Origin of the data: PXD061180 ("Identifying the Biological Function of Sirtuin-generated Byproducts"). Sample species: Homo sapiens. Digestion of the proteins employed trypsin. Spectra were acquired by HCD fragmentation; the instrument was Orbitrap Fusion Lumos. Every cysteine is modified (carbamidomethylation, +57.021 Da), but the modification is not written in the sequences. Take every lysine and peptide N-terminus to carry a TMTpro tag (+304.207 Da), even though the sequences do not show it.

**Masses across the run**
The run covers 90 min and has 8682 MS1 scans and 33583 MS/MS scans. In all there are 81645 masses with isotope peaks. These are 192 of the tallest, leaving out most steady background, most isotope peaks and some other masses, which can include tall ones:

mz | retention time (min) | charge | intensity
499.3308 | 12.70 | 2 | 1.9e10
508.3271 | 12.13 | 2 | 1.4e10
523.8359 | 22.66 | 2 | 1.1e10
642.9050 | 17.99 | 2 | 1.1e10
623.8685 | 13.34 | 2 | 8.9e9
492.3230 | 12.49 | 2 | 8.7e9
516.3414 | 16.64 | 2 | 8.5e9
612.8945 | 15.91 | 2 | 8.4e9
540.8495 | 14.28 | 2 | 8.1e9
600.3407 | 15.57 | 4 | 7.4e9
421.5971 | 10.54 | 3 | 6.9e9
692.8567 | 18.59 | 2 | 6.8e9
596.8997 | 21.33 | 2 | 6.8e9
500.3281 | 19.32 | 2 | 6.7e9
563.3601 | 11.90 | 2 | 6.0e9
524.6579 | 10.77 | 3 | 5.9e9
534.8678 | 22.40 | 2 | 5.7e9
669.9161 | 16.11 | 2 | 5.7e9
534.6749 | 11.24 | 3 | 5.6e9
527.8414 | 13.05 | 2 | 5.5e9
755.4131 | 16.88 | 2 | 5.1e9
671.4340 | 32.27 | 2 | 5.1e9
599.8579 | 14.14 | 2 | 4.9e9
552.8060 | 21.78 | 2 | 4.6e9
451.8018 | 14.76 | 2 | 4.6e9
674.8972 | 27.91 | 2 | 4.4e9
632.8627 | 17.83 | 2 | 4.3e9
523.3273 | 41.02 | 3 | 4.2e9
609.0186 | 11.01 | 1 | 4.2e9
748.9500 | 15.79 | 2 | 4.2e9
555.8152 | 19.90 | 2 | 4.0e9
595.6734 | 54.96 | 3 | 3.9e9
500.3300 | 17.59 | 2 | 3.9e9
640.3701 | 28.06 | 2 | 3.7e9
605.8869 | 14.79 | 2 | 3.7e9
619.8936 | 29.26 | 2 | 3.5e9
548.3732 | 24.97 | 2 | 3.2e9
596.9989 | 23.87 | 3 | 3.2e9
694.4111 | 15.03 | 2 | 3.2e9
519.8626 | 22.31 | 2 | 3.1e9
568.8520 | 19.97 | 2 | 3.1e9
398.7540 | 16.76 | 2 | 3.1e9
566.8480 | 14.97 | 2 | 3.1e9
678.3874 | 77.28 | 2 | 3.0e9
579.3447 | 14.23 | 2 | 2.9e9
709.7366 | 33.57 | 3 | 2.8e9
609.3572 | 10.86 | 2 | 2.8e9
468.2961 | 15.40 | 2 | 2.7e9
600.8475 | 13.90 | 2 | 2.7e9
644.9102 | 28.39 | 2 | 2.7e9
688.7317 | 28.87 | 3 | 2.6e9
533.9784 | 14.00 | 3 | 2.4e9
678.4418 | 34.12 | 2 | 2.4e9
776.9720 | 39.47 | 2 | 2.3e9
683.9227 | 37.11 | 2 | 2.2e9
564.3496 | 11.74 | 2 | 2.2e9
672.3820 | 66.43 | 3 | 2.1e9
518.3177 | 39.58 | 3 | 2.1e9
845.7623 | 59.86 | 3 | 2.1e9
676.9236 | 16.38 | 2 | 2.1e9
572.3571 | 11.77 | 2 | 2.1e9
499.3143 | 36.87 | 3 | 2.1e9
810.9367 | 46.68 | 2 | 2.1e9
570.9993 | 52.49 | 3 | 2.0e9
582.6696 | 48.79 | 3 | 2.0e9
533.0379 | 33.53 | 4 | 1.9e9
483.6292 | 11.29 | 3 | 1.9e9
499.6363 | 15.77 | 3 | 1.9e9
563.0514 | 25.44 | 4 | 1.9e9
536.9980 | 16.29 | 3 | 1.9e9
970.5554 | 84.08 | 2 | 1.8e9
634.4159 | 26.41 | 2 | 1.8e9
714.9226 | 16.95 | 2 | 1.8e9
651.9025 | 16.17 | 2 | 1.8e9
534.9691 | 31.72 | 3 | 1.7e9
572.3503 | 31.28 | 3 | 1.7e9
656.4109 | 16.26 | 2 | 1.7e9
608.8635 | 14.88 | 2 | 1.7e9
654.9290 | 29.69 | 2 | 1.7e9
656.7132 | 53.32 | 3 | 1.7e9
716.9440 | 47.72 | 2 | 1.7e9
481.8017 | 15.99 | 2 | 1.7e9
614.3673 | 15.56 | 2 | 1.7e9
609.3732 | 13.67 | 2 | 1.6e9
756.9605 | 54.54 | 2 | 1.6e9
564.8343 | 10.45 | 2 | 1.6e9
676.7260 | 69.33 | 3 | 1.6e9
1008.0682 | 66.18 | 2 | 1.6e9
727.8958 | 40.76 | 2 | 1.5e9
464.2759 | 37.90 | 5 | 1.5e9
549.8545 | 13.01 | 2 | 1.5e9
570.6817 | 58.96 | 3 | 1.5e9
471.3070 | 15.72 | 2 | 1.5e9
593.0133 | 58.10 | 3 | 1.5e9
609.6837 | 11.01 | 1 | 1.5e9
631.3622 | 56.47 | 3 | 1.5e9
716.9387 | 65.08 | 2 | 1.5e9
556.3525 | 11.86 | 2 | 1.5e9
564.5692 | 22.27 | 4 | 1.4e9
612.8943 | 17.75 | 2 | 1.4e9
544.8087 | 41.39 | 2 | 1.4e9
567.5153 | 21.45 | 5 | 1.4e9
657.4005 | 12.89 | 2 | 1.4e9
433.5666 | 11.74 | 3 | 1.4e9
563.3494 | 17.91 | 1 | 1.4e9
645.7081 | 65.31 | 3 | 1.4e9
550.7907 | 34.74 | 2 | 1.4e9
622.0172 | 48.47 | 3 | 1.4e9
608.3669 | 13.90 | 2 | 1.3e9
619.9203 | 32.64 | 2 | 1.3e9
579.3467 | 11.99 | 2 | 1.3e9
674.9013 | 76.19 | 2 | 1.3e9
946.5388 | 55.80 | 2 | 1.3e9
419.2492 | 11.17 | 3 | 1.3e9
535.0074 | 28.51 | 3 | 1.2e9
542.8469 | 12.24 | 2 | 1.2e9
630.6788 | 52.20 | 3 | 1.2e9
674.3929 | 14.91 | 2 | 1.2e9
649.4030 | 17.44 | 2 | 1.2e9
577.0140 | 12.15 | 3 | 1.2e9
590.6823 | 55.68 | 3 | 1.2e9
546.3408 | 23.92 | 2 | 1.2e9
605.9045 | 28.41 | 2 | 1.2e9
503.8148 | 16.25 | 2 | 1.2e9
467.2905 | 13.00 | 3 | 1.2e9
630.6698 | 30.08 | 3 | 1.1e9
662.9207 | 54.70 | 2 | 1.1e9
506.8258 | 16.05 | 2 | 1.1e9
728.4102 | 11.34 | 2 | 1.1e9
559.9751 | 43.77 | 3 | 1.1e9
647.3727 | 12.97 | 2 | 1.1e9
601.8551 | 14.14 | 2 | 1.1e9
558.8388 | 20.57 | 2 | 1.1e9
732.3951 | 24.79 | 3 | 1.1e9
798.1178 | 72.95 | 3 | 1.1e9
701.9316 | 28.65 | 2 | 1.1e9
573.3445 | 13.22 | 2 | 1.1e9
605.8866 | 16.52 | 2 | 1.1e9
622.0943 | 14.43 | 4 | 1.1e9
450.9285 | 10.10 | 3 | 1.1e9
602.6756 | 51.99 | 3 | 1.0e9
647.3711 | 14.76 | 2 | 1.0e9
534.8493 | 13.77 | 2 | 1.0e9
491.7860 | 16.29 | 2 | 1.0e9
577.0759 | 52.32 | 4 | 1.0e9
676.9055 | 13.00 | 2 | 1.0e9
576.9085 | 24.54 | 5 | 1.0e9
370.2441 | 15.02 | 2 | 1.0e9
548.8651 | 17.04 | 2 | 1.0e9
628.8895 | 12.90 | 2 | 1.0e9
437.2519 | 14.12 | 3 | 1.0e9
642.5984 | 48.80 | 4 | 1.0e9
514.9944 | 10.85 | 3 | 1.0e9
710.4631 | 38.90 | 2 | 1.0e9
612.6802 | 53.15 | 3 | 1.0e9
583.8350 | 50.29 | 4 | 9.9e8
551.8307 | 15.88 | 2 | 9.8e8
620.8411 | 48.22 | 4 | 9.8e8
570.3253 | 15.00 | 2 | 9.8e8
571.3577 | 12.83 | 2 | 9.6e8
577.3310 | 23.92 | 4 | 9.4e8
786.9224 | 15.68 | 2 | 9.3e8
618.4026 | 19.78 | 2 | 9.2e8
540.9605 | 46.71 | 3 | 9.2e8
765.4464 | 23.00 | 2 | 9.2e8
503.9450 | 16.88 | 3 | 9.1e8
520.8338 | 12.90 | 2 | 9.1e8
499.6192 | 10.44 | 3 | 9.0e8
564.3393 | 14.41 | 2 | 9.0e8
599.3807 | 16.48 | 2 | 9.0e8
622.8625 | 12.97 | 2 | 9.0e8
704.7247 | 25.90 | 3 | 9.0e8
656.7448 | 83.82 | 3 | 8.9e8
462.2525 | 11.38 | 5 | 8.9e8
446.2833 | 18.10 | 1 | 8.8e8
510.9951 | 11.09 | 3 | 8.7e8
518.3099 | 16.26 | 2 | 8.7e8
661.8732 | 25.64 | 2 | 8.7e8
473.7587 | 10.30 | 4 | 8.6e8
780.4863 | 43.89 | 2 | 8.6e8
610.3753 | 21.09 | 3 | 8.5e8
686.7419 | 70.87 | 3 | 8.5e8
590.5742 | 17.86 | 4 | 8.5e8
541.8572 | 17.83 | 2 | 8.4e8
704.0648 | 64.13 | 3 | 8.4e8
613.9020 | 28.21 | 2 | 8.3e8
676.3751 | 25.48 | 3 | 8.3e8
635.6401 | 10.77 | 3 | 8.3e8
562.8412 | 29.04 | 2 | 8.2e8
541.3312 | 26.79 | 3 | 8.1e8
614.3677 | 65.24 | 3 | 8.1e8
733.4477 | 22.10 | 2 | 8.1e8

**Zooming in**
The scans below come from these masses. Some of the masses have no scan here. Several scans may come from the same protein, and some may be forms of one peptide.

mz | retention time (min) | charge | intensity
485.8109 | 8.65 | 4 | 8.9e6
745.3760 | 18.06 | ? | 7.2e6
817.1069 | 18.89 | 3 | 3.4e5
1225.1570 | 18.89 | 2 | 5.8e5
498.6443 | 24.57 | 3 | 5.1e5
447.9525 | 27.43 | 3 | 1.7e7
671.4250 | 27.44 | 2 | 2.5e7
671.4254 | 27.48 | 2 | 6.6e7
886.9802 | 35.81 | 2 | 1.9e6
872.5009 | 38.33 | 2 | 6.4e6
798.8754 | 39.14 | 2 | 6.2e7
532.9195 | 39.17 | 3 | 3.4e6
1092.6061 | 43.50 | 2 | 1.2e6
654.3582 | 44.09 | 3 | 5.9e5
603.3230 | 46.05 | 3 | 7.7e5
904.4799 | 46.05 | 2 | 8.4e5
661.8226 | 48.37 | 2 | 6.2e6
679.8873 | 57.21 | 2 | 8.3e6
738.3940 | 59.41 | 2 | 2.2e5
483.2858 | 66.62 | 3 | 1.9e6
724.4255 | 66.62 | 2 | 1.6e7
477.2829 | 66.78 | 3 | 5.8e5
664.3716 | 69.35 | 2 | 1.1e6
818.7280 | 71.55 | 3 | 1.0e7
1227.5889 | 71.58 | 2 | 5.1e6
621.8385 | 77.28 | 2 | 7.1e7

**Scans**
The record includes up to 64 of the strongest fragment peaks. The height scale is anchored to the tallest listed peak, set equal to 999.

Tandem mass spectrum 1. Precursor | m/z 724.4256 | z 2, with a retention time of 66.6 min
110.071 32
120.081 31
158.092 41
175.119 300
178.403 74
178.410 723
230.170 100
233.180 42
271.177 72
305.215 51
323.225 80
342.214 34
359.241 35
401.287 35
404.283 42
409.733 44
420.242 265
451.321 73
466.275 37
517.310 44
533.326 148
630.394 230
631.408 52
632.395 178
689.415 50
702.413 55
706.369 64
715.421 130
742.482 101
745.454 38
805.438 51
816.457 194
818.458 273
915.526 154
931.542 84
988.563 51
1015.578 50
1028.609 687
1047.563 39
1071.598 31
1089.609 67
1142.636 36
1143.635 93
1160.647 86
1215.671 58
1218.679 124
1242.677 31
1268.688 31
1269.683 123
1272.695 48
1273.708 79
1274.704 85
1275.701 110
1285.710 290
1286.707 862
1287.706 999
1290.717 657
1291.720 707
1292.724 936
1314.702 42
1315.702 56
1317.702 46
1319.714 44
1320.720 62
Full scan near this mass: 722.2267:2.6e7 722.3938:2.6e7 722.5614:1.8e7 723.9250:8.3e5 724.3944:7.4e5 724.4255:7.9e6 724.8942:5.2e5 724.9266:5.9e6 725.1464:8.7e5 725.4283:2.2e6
Best candidate: DLVGELGTALR
Posterior probability: 0.99
Ion assignments: {"158.092": "y1-NH3", "175.119": "y1", "271.177": "y2-NH3", "305.215": "intact tag", "342.214": "y3-NH3", "359.241": "y3", "420.242": "b1", "517.310": "y5", "533.326": "b2", "630.394": "y6", "632.395": "b3", "689.415": "b4", "715.421": "p-H2O²⁺", "816.457": "y8", "818.458": "b5", "915.526": "y9", "931.542": "b6", "988.563": "b7", "1028.609": "y10", "1071.598": "b8-H2O", "1089.609": "b8", "1142.636": "b9-H2O", "1160.647": "b9"}

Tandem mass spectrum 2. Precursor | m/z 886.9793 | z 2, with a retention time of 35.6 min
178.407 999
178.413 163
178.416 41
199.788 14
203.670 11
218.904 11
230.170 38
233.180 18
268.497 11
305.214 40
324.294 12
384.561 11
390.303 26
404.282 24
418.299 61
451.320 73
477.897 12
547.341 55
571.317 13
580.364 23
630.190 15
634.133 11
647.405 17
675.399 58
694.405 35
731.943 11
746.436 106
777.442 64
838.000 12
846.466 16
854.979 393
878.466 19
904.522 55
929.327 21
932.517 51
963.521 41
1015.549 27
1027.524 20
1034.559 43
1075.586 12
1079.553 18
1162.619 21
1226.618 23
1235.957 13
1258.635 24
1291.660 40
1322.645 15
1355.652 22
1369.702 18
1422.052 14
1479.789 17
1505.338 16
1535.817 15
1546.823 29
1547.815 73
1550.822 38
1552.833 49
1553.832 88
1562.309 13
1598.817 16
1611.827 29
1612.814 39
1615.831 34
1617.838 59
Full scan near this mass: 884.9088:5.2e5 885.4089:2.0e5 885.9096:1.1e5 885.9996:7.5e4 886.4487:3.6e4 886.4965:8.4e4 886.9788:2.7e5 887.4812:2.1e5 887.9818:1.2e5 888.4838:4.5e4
Best candidate: LEQAWM[Oxidation]NEK
Posterior probability: 0.99
Ion assignments: {"305.214": "intact tag", "390.303": "a1", "418.299": "b1", "451.320": "y1", "547.341": "b2", "580.364": "y2", "647.405": "a3", "675.399": "b3", "694.405": "y3", "746.436": "b4", "777.442": "y4-CH4SO", "854.979": "p-CH4SO²⁺", "878.466": "p-NH3²⁺", "904.522": "a5", "932.517": "b5", "963.521": "y5-CH4SO", "1015.549": "b6-CH4SO", "1027.524": "y5", "1034.559": "y6-CH4SO", "1079.553": "b6", "1162.619": "y7-CH4SO", "1226.618": "y7", "1258.635": "b8-CH4SO", "1291.660": "y8-CH4SO", "1322.645": "b8", "1355.652": "y8"}

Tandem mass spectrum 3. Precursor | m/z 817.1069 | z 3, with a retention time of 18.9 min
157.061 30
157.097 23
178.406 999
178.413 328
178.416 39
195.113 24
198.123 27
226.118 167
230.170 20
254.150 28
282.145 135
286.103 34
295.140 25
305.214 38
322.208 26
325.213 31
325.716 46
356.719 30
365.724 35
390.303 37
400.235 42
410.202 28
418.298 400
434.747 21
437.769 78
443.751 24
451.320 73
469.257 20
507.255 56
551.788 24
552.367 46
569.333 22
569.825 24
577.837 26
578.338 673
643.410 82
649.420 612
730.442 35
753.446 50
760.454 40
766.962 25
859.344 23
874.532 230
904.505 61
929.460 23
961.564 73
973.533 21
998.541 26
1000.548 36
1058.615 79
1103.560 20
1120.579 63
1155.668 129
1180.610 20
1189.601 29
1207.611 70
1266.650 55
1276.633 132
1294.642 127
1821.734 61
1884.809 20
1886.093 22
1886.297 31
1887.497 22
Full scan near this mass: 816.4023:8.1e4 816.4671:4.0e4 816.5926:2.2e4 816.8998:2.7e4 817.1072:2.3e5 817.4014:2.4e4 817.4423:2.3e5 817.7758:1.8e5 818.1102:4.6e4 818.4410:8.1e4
Best candidate: LPQSSSSESSPPSPQPTK
Posterior probability: 0.99
Ion assignments: {"195.113": "internal PP", "198.123": "internal PQ-CO", "226.118": "internal PQ", "282.145": "internal SPP", "305.214": "intact tag", "325.213": "y3²⁺", "390.303": "a1", "410.202": "internal PSPQ", "418.298": "b1", "437.769": "y5²⁺", "451.320": "y1", "507.255": "internal PPSPQ", "552.367": "y2", "569.333": "y8-H2O²⁺", "569.825": "y8-NH3²⁺", "578.338": "y8²⁺", "643.410": "b3", "649.420": "y3", "730.442": "b4", "760.454": "y4-NH3", "874.532": "y5", "904.505": "b6", "961.564": "y6", "973.533": "b7-H2O", "1058.615": "y7", "1103.560": "b8-NH3", "1120.579": "b8", "1155.668": "y8", "1189.601": "b9-H2O", "1207.611": "b9", "1266.650": "a10", "1276.633": "b10-H2O", "1294.642": "b10"}

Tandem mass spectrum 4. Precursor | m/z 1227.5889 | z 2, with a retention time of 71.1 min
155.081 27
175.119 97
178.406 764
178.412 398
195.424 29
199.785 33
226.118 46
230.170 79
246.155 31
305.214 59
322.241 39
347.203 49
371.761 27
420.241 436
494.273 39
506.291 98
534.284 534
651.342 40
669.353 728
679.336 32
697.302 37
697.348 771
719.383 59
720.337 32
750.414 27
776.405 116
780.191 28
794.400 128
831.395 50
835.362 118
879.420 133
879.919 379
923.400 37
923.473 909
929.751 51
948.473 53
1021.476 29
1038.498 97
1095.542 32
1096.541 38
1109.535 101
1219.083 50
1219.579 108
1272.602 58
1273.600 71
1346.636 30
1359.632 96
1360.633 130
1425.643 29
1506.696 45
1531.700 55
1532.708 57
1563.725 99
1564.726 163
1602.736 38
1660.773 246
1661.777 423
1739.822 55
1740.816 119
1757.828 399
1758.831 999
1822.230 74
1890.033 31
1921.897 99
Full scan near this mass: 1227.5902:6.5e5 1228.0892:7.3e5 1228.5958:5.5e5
Best candidate: DNYPPGFSYADFGPQFTAR
Posterior probability: 0.99
Ion assignments: {"155.081": "internal PG", "175.119": "y1", "226.118": "internal PQ", "246.155": "y2", "305.214": "intact tag", "347.203": "y3", "420.241": "b1", "494.273": "y4", "506.291": "a2", "534.284": "b2", "669.353": "a3", "679.336": "b3-H2O", "697.348": "b3", "719.383": "y6", "776.405": "y7", "794.400": "b4", "879.420": "y16²⁺", "923.473": "y8", "948.473": "b6", "1021.476": "y9-NH3", "1038.498": "y9", "1095.542": "b7", "1096.541": "b7 13C", "1109.535": "y10", "1219.083": "p-NH3²⁺", "1219.579": "p-NH3²⁺ 13C", "1272.602": "y11", "1273.600": "y11 13C", "1359.632": "y12", "1360.633": "y12 13C", "1506.696": "y13", "1531.700": "b11", "1532.708": "b11 13C", "1563.725": "y14", "1564.726": "y14 13C", "1660.773": "y15", "1661.777": "y15 13C", "1739.822": "y16-H2O", "1740.816": "y16-NH3", "1757.828": "y16"}

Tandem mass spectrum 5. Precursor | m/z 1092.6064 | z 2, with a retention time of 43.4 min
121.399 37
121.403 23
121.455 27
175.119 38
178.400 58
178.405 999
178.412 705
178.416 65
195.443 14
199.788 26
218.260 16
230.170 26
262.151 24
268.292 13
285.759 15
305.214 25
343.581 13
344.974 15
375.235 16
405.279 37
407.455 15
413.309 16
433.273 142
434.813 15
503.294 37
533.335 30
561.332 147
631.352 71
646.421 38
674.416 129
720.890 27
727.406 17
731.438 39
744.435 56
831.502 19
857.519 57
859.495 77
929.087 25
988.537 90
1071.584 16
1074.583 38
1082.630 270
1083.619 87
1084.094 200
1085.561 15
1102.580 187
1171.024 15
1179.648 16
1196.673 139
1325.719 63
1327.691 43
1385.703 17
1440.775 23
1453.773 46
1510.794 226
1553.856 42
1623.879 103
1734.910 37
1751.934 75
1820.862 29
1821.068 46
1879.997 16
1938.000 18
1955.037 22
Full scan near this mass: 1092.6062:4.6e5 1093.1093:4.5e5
Best candidate: QQLGQENPQLLQQISR
Posterior probability: 0.99
Ion assignments: {"175.119": "y1", "262.151": "y2", "305.214": "intact tag", "375.235": "y3", "405.279": "a1", "433.273": "b1", "503.294": "y4", "533.335": "a2", "561.332": "b2", "631.352": "y5", "646.421": "a3", "674.416": "b3", "731.438": "b4", "744.435": "y6", "831.502": "a5", "857.519": "y7", "859.495": "b5", "988.537": "b6", "1074.583": "a7", "1082.630": "y9", "1084.094": "p-NH3²⁺", "1085.561": "b7-NH3", "1102.580": "b7", "1179.648": "y10-NH3", "1196.673": "y10", "1325.719": "y11", "1327.691": "b9", "1440.775": "b10", "1453.773": "y12", "1510.794": "y13", "1553.856": "b11", "1623.879": "y14", "1734.910": "y15-NH3", "1751.934": "y15"}

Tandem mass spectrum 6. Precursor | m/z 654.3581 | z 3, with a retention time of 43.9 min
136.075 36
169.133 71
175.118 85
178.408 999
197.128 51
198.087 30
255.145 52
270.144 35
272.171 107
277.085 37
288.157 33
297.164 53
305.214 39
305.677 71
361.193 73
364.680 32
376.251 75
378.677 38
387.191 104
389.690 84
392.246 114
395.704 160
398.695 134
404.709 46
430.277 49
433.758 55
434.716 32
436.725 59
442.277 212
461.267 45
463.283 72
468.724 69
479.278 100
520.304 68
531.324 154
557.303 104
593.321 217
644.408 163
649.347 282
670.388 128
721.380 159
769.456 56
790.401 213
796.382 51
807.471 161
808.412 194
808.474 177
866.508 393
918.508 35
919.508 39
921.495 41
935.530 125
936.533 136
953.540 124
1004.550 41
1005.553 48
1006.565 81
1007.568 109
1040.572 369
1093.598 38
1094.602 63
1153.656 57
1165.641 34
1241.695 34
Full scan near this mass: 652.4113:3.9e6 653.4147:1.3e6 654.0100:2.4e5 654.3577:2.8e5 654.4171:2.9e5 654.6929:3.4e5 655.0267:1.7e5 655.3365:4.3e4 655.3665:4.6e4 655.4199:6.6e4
Best candidate: SSNQSISSPVLDAVPR
Posterior probability: 0.99
Ion assignments: {"169.133": "internal PV-CO", "175.118": "y1", "197.128": "internal PV", "255.145": "y2-NH3", "270.144": "internal SIS-H2O", "272.171": "y2", "288.157": "internal SIS", "305.214": "intact tag", "392.246": "b1", "433.758": "y8²⁺", "442.277": "y4", "461.267": "b2-H2O", "479.278": "b2", "557.303": "y5", "593.321": "b3", "670.388": "y6", "721.380": "b4", "769.456": "y7", "790.401": "b5-H2O", "808.412": "b5", "866.508": "y8", "921.495": "b6", "935.530": "y9-H2O", "936.533": "y9-H2O 13C", "953.540": "y9", "1040.572": "y10", "1153.656": "y11"}

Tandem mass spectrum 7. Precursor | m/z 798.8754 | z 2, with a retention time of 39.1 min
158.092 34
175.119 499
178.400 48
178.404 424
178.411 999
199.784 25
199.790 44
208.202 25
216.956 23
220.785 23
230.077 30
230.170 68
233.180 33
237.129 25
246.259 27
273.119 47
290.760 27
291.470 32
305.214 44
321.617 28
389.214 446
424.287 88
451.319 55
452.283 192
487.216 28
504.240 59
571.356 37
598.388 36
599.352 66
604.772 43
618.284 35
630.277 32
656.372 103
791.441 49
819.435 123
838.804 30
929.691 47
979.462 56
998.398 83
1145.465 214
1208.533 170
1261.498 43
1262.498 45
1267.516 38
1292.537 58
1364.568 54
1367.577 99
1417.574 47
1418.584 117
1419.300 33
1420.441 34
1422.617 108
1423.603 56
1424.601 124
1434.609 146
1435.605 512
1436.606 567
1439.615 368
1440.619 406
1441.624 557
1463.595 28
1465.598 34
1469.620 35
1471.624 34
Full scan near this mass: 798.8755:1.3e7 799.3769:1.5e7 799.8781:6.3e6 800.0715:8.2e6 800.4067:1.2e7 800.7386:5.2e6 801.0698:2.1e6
Best candidate: FFGYCNDVDR
Posterior probability: 0.99
Ion assignments: {"158.092": "y1-NH3", "175.119": "y1", "273.119": "y2-NH3", "305.214": "intact tag", "389.214": "y3", "424.287": "a1", "452.283": "b1", "487.216": "y4-NH3", "504.240": "y4", "571.356": "a2", "599.352": "b2", "618.284": "y5", "656.372": "b3", "791.441": "a4", "819.435": "b4", "979.462": "b5", "998.398": "y8", "1145.465": "y9", "1208.533": "b7"}

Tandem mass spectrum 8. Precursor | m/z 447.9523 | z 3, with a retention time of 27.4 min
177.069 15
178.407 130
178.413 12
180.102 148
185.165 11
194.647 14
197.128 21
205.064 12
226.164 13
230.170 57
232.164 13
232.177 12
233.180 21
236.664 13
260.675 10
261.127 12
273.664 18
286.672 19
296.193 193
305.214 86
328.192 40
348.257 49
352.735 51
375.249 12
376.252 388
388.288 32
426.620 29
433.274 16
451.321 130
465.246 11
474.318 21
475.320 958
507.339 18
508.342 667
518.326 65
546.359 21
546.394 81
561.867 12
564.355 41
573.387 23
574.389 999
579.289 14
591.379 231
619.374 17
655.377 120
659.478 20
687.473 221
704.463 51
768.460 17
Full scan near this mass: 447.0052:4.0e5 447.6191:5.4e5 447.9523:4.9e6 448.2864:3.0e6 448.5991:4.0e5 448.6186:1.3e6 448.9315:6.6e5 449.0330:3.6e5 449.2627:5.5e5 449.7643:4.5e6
Best candidate: AVVLM[Oxidation]GK
Posterior probability: 0.99
Ion assignments: {"177.069": "internal M[Oxidation]G-CO", "205.064": "internal M[Oxidation]G", "226.164": "y1²⁺", "261.127": "internal LM[Oxidation]", "296.193": "y3-CH4SO²⁺", "305.214": "intact tag", "328.192": "y3²⁺", "348.257": "a1", "376.252": "b1", "426.620": "p-CH4SO³⁺", "451.321": "y1", "475.320": "b2", "508.342": "y2", "546.394": "a3", "574.389": "b3", "591.379": "y3-CH4SO", "655.377": "y3", "659.478": "a4", "687.473": "b4", "704.463": "y4-CH4SO", "768.460": "y4"}

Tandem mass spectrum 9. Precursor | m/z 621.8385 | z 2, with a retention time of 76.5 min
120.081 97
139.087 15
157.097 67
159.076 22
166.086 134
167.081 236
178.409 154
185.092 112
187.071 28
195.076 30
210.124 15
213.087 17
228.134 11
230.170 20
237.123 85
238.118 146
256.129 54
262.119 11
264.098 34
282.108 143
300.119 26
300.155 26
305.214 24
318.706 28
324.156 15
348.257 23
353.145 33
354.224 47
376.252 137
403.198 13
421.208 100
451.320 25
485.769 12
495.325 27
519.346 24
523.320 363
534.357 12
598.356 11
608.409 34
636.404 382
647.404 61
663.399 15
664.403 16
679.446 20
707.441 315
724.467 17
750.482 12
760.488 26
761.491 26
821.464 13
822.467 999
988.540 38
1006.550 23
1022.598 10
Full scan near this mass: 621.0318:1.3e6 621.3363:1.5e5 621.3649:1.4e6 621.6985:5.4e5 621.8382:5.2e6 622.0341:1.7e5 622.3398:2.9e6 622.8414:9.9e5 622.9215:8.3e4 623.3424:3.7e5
Best candidate: AFLADPSAF
Posterior probability: 0.99
Ion assignments: {"120.081": "imm F", "157.097": "internal PS-CO", "159.076": "internal SA", "166.086": "y1", "167.081": "internal PS-H2O", "185.092": "internal PS", "187.071": "internal AD", "213.087": "internal DP", "237.123": "y2", "238.118": "internal PSA-H2O", "256.129": "internal PSA", "282.108": "internal DPS-H2O", "300.119": "internal DPS", "300.155": "internal LAD", "305.214": "intact tag", "324.156": "y3", "348.257": "a1", "376.252": "b1", "403.198": "y4-H2O", "421.208": "y4", "495.325": "a2", "523.320": "b2", "608.409": "a3", "636.404": "b3", "679.446": "a4", "707.441": "b4", "822.467": "b5", "988.540": "b7-H2O", "1006.550": "b7"}

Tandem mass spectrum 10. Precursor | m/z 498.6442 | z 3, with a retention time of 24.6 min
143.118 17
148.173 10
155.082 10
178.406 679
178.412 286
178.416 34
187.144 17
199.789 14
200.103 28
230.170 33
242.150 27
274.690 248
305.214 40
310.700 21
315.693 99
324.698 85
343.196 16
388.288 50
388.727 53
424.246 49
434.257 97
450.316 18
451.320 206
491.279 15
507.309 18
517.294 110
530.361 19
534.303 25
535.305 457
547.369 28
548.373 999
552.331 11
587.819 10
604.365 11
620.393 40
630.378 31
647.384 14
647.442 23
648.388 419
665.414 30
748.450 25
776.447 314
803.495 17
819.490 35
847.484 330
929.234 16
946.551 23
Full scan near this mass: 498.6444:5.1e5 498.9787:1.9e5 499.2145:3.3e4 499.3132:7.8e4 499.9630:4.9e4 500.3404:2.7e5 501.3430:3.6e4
Best candidate: ETLQAVPK
Posterior probability: 0.99
Ion assignments: {"200.103": "internal QA", "242.150": "internal LQ", "274.690": "y2²⁺", "305.214": "intact tag", "343.196": "internal TLQ", "434.257": "b1", "451.320": "y1", "507.309": "a2", "517.294": "b2-H2O", "530.361": "y2-H2O", "535.305": "b2", "548.373": "y2", "620.393": "a3", "630.378": "b3-H2O", "647.442": "y3", "648.388": "b3", "748.450": "a4", "776.447": "b4", "819.490": "a5", "847.484": "b5", "946.551": "b6"}

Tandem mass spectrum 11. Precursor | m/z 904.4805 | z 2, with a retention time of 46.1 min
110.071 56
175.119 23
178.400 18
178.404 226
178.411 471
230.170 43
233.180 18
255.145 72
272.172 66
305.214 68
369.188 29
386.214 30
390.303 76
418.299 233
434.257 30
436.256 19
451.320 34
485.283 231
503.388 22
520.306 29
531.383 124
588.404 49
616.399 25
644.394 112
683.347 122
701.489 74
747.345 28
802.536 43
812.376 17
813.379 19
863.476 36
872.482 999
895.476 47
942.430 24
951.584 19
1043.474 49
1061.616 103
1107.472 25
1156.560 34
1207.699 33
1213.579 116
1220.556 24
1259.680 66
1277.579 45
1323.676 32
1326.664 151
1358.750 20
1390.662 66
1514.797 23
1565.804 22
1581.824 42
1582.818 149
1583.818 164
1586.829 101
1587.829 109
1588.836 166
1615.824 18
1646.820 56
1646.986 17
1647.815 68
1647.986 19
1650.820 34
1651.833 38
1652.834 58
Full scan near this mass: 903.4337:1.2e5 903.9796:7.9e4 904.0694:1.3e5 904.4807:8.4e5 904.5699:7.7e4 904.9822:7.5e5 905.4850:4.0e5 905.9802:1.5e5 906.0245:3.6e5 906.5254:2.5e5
Best candidate: LIGLTSGDM[Oxidation]DVNPR
Posterior probability: 0.99
Ion assignments: {"175.119": "y1", "255.145": "y2-NH3", "272.172": "y2", "305.214": "intact tag", "369.188": "y3-NH3", "386.214": "y3", "390.303": "a1", "418.299": "b1", "485.283": "y4", "503.388": "a2", "531.383": "b2", "588.404": "b3", "683.347": "y6-CH4SO", "701.489": "b4", "747.345": "y6", "802.536": "b5", "872.482": "p-CH4SO²⁺", "895.476": "p-H2O²⁺", "942.430": "y9-CH4SO", "1043.474": "y10-CH4SO", "1061.616": "b8", "1107.472": "y10", "1156.560": "y11-CH4SO", "1213.579": "y12-CH4SO", "1220.556": "y11", "1259.680": "b10-CH4SO", "1277.579": "y12", "1323.676": "b10", "1326.664": "y13-CH4SO", "1358.750": "b11-CH4SO", "1390.662": "y13", "1615.824": "b13-H2O"}

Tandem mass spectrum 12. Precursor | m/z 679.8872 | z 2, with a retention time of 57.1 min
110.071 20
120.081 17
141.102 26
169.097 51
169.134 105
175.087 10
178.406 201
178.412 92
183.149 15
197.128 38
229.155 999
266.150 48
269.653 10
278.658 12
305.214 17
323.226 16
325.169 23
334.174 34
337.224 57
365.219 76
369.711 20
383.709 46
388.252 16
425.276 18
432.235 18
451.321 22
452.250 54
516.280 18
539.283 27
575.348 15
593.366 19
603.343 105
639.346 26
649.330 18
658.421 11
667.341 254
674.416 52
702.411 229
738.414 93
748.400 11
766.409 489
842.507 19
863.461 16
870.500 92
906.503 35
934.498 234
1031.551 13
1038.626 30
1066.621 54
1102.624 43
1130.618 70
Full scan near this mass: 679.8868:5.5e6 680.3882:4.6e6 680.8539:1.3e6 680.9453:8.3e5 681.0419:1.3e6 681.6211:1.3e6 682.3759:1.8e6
Best candidate: M[Oxidation]SQVPAPVPL
Posterior probability: 0.99
Ion assignments: {"141.102": "internal PA-CO", "169.097": "internal PA", "169.134": "internal VP-CO", "197.128": "internal VP", "229.155": "y2", "266.150": "internal PAP", "305.214": "intact tag", "365.219": "internal VPAP", "425.276": "y4", "452.250": "b1", "539.283": "b2", "593.366": "y6", "603.343": "b3-CH4SO", "639.346": "a3", "649.330": "b3-H2O", "667.341": "b3", "702.411": "b4-CH4SO", "738.414": "a4", "748.400": "b4-H2O", "766.409": "b4", "863.461": "b5", "870.500": "b6-CH4SO", "906.503": "a6", "934.498": "b6", "1031.551": "b7", "1066.621": "b8-CH4SO", "1102.624": "a8", "1130.618": "b8"}

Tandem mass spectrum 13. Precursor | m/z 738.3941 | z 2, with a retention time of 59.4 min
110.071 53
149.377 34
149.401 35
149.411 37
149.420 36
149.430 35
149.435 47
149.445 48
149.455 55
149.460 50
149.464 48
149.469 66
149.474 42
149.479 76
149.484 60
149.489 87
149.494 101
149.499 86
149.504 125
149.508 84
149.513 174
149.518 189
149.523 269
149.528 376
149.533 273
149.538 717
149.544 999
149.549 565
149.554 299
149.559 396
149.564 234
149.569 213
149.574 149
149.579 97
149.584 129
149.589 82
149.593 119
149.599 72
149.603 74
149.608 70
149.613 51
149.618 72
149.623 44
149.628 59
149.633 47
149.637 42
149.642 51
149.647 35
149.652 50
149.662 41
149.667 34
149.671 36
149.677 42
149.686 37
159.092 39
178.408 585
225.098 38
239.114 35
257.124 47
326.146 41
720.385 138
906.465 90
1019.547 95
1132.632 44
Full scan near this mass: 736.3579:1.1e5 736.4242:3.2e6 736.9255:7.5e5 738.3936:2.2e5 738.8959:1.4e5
Best candidate: NTAEWLLSHT
Posterior probability: 0.65
Next best: anything else (0.35)
Ion assignments: {"110.071": "imm H", "159.092": "imm W", "239.114": "y2-H2O", "257.124": "y2", "326.146": "y3-H2O", "720.385": "b4", "906.465": "b5", "1019.547": "b6", "1132.632": "b7"}

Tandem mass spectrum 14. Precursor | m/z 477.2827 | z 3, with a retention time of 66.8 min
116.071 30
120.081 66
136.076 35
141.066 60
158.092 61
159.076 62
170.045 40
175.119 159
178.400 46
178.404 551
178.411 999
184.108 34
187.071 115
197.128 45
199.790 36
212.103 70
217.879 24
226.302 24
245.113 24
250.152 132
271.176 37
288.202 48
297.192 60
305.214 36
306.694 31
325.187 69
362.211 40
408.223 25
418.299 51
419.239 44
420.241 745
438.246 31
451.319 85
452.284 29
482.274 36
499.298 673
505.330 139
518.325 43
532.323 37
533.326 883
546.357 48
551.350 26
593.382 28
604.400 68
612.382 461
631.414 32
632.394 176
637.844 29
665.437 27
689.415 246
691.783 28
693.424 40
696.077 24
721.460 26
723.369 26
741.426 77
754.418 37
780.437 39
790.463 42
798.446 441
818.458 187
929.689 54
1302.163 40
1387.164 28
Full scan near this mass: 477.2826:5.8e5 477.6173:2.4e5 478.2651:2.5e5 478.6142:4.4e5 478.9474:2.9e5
Compared with scan 1, this peptide measures about 18.01 Da lighter. Recurring here: that scan's b1, b2, b3, b4, b5 and y1. Shifted by that mass: that scan's y5 to 499.298, y6 to 612.382, y8 to 798.446.
Best candidate: DLVGELGT[Dehydrated]ALR
Posterior probability: 0.85
Next best: anything else (0.15)
Ion assignments: {"141.066": "internal GT[Dehydrated]", "158.092": "y1-NH3", "159.076": "internal GE-CO", "175.119": "y1", "187.071": "internal GE", "212.103": "internal GT[Dehydrated]A", "250.152": "y5²⁺", "271.176": "y2-NH3", "288.202": "y2", "305.214": "intact tag", "306.694": "y6²⁺", "325.187": "internal LGT[Dehydrated]A", "362.211": "y7-H2O²⁺", "420.241": "b1", "482.274": "y5-NH3", "499.298": "y5", "505.330": "a2", "533.326": "b2", "604.400": "a3", "612.382": "y6", "632.394": "b3", "689.415": "b4", "741.426": "y7", "780.437": "y8-H2O", "790.463": "a5", "798.446": "y8", "818.458": "b5"}

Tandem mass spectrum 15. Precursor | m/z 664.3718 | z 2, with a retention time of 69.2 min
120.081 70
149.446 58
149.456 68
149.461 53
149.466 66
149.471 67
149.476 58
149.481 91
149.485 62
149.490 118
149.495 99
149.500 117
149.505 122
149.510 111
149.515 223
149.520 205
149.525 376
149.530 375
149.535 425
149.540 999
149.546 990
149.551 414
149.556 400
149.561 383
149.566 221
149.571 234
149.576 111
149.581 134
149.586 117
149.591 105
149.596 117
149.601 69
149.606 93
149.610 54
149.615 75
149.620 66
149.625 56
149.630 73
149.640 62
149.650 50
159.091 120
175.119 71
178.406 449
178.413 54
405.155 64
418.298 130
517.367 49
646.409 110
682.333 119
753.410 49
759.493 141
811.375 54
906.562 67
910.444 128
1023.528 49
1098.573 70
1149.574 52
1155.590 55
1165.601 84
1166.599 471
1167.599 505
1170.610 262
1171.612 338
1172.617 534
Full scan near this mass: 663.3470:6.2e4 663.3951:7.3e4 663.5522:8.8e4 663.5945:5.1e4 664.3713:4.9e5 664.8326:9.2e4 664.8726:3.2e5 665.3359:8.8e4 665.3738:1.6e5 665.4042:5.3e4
Best candidate: LVELFCSR
Posterior probability: 0.90
Ion assignments: {"120.081": "imm F", "175.119": "y1", "405.155": "y3-NH3", "418.298": "b1", "517.367": "b2", "646.409": "b3", "682.333": "y5", "759.493": "b4", "811.375": "y6", "906.562": "b5", "910.444": "y7"}

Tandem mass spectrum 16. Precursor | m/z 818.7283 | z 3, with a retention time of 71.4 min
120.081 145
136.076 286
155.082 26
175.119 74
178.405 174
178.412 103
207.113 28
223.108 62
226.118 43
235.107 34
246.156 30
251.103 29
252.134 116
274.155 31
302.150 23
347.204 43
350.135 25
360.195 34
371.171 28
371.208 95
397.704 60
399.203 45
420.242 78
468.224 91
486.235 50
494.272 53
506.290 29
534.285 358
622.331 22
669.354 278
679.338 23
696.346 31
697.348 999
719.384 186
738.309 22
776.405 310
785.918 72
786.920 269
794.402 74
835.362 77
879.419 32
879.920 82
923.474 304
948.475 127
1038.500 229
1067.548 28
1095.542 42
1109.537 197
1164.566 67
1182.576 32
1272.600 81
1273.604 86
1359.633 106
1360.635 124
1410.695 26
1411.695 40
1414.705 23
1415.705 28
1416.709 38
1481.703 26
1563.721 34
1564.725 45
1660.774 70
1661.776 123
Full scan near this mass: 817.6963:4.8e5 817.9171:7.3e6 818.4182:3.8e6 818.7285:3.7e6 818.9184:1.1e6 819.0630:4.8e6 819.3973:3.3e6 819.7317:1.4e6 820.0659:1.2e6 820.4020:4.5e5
Same neutral mass as scan 4, in a different charge state and at about the same time. Recurring here: that scan's y8, y9, y10, y11, y12, y14, y15 and y16²⁺.
Best candidate: DNYPPGFSYADFGPQFTAR
Posterior probability: 0.99
Ion assignments: {"120.081": "imm F", "136.076": "imm Y", "155.082": "internal PG", "175.119": "y1", "207.113": "internal FS-CO", "223.108": "internal SY-CO", "226.118": "internal PQ", "235.107": "internal FS", "246.156": "y2", "251.103": "internal SY", "252.134": "internal PPG", "302.150": "internal PGF", "347.204": "y3", "350.135": "internal YAD", "360.195": "y6²⁺", "399.203": "internal PPGF", "420.242": "b1", "486.235": "internal PPGFS", "494.272": "y4", "506.290": "a2", "534.285": "b2", "622.331": "y5", "669.354": "a3", "679.338": "b3-H2O", "697.348": "b3", "719.384": "y6", "776.405": "y7", "794.402": "b4", "879.419": "y16²⁺", "923.474": "y8", "948.475": "b6", "1038.500": "y9", "1067.548": "a7", "1095.542": "b7", "1109.537": "y10", "1164.566": "b8-H2O", "1182.576": "b8", "1272.600": "y11", "1273.604": "y11 13C", "1359.633": "y12", "1360.635": "y12 13C", "1563.721": "y14", "1564.725": "y14 13C", "1660.774": "y15", "1661.776": "y15 13C"}

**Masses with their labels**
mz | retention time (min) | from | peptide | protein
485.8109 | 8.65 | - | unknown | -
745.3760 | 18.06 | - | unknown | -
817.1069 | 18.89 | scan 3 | LPQSSSSESSPPSPQPTK | SRRM2
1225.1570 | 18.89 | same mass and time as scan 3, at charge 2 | LPQSSSSESSPPSPQPTK | SRRM2
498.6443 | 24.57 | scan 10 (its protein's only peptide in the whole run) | ETLQAVPK | POLRMT (rests on one peptide)
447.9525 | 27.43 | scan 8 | AVVLM[Oxidation]GK | RPLP0
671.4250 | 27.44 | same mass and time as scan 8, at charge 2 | AVVLM[Oxidation]GK | RPLP0
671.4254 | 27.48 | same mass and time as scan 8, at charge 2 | AVVLM[Oxidation]GK | RPLP0
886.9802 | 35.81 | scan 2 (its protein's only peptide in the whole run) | LEQAWM[Oxidation]NEK | GINS4 (rests on one peptide)
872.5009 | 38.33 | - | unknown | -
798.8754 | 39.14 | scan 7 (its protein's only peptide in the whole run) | FFGYCNDVDR | CMC2 (rests on one peptide)
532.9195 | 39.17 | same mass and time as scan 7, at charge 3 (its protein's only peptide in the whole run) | FFGYCNDVDR | CMC2 (rests on one peptide)
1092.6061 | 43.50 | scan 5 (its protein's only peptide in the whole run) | QQLGQENPQLLQQISR | RAD23A (rests on one peptide)
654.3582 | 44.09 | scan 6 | SSNQSISSPVLDAVPR | SRRM2
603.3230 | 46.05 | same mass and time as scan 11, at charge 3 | LIGLTSGDM[Oxidation]DVNPR | RBM27
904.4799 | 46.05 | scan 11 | LIGLTSGDM[Oxidation]DVNPR | RBM27
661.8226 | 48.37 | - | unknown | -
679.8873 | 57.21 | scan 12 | M[Oxidation]SQVPAPVPL | SRRM2
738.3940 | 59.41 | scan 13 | NTAEWLLSHT (uncertain) | PNP, if the peptide is right
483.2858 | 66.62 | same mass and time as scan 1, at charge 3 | DLVGELGTALR | FUCA1
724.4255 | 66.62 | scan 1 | DLVGELGTALR | FUCA1
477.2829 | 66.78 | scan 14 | DLVGELGT[Dehydrated]ALR | FUCA1
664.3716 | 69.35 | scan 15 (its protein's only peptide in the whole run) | LVELFCSR | BCL2L12 (rests on one peptide)
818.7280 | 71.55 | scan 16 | DNYPPGFSYADFGPQFTAR | FUCA1
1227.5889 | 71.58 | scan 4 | DNYPPGFSYADFGPQFTAR | FUCA1
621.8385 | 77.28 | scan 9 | AFLADPSAF | RPLP0 (or a close relative)

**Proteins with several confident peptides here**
- Scans 1, 4, 14 and 16: 2 peptides of Tissue alpha-L-fucosidase (FUCA1, P04066). These scans cover residues 95-113 and 163-173 of its 466 residues.
- Scans 3, 6 and 12: 3 peptides of Serine/arginine repetitive matrix protein 2 (SRRM2, Q9UQ35). These scans cover residues 412-429, 1397-1412 and 2208-2217 of its 2752 residues.
- Scans 8 and 9: 2 peptides of Large ribosomal subunit protein uL10 (RPLP0, P05388). These scans cover residues 51-57 and 267-275 of its 317 residues. 1 of the peptides could also come from a close relative.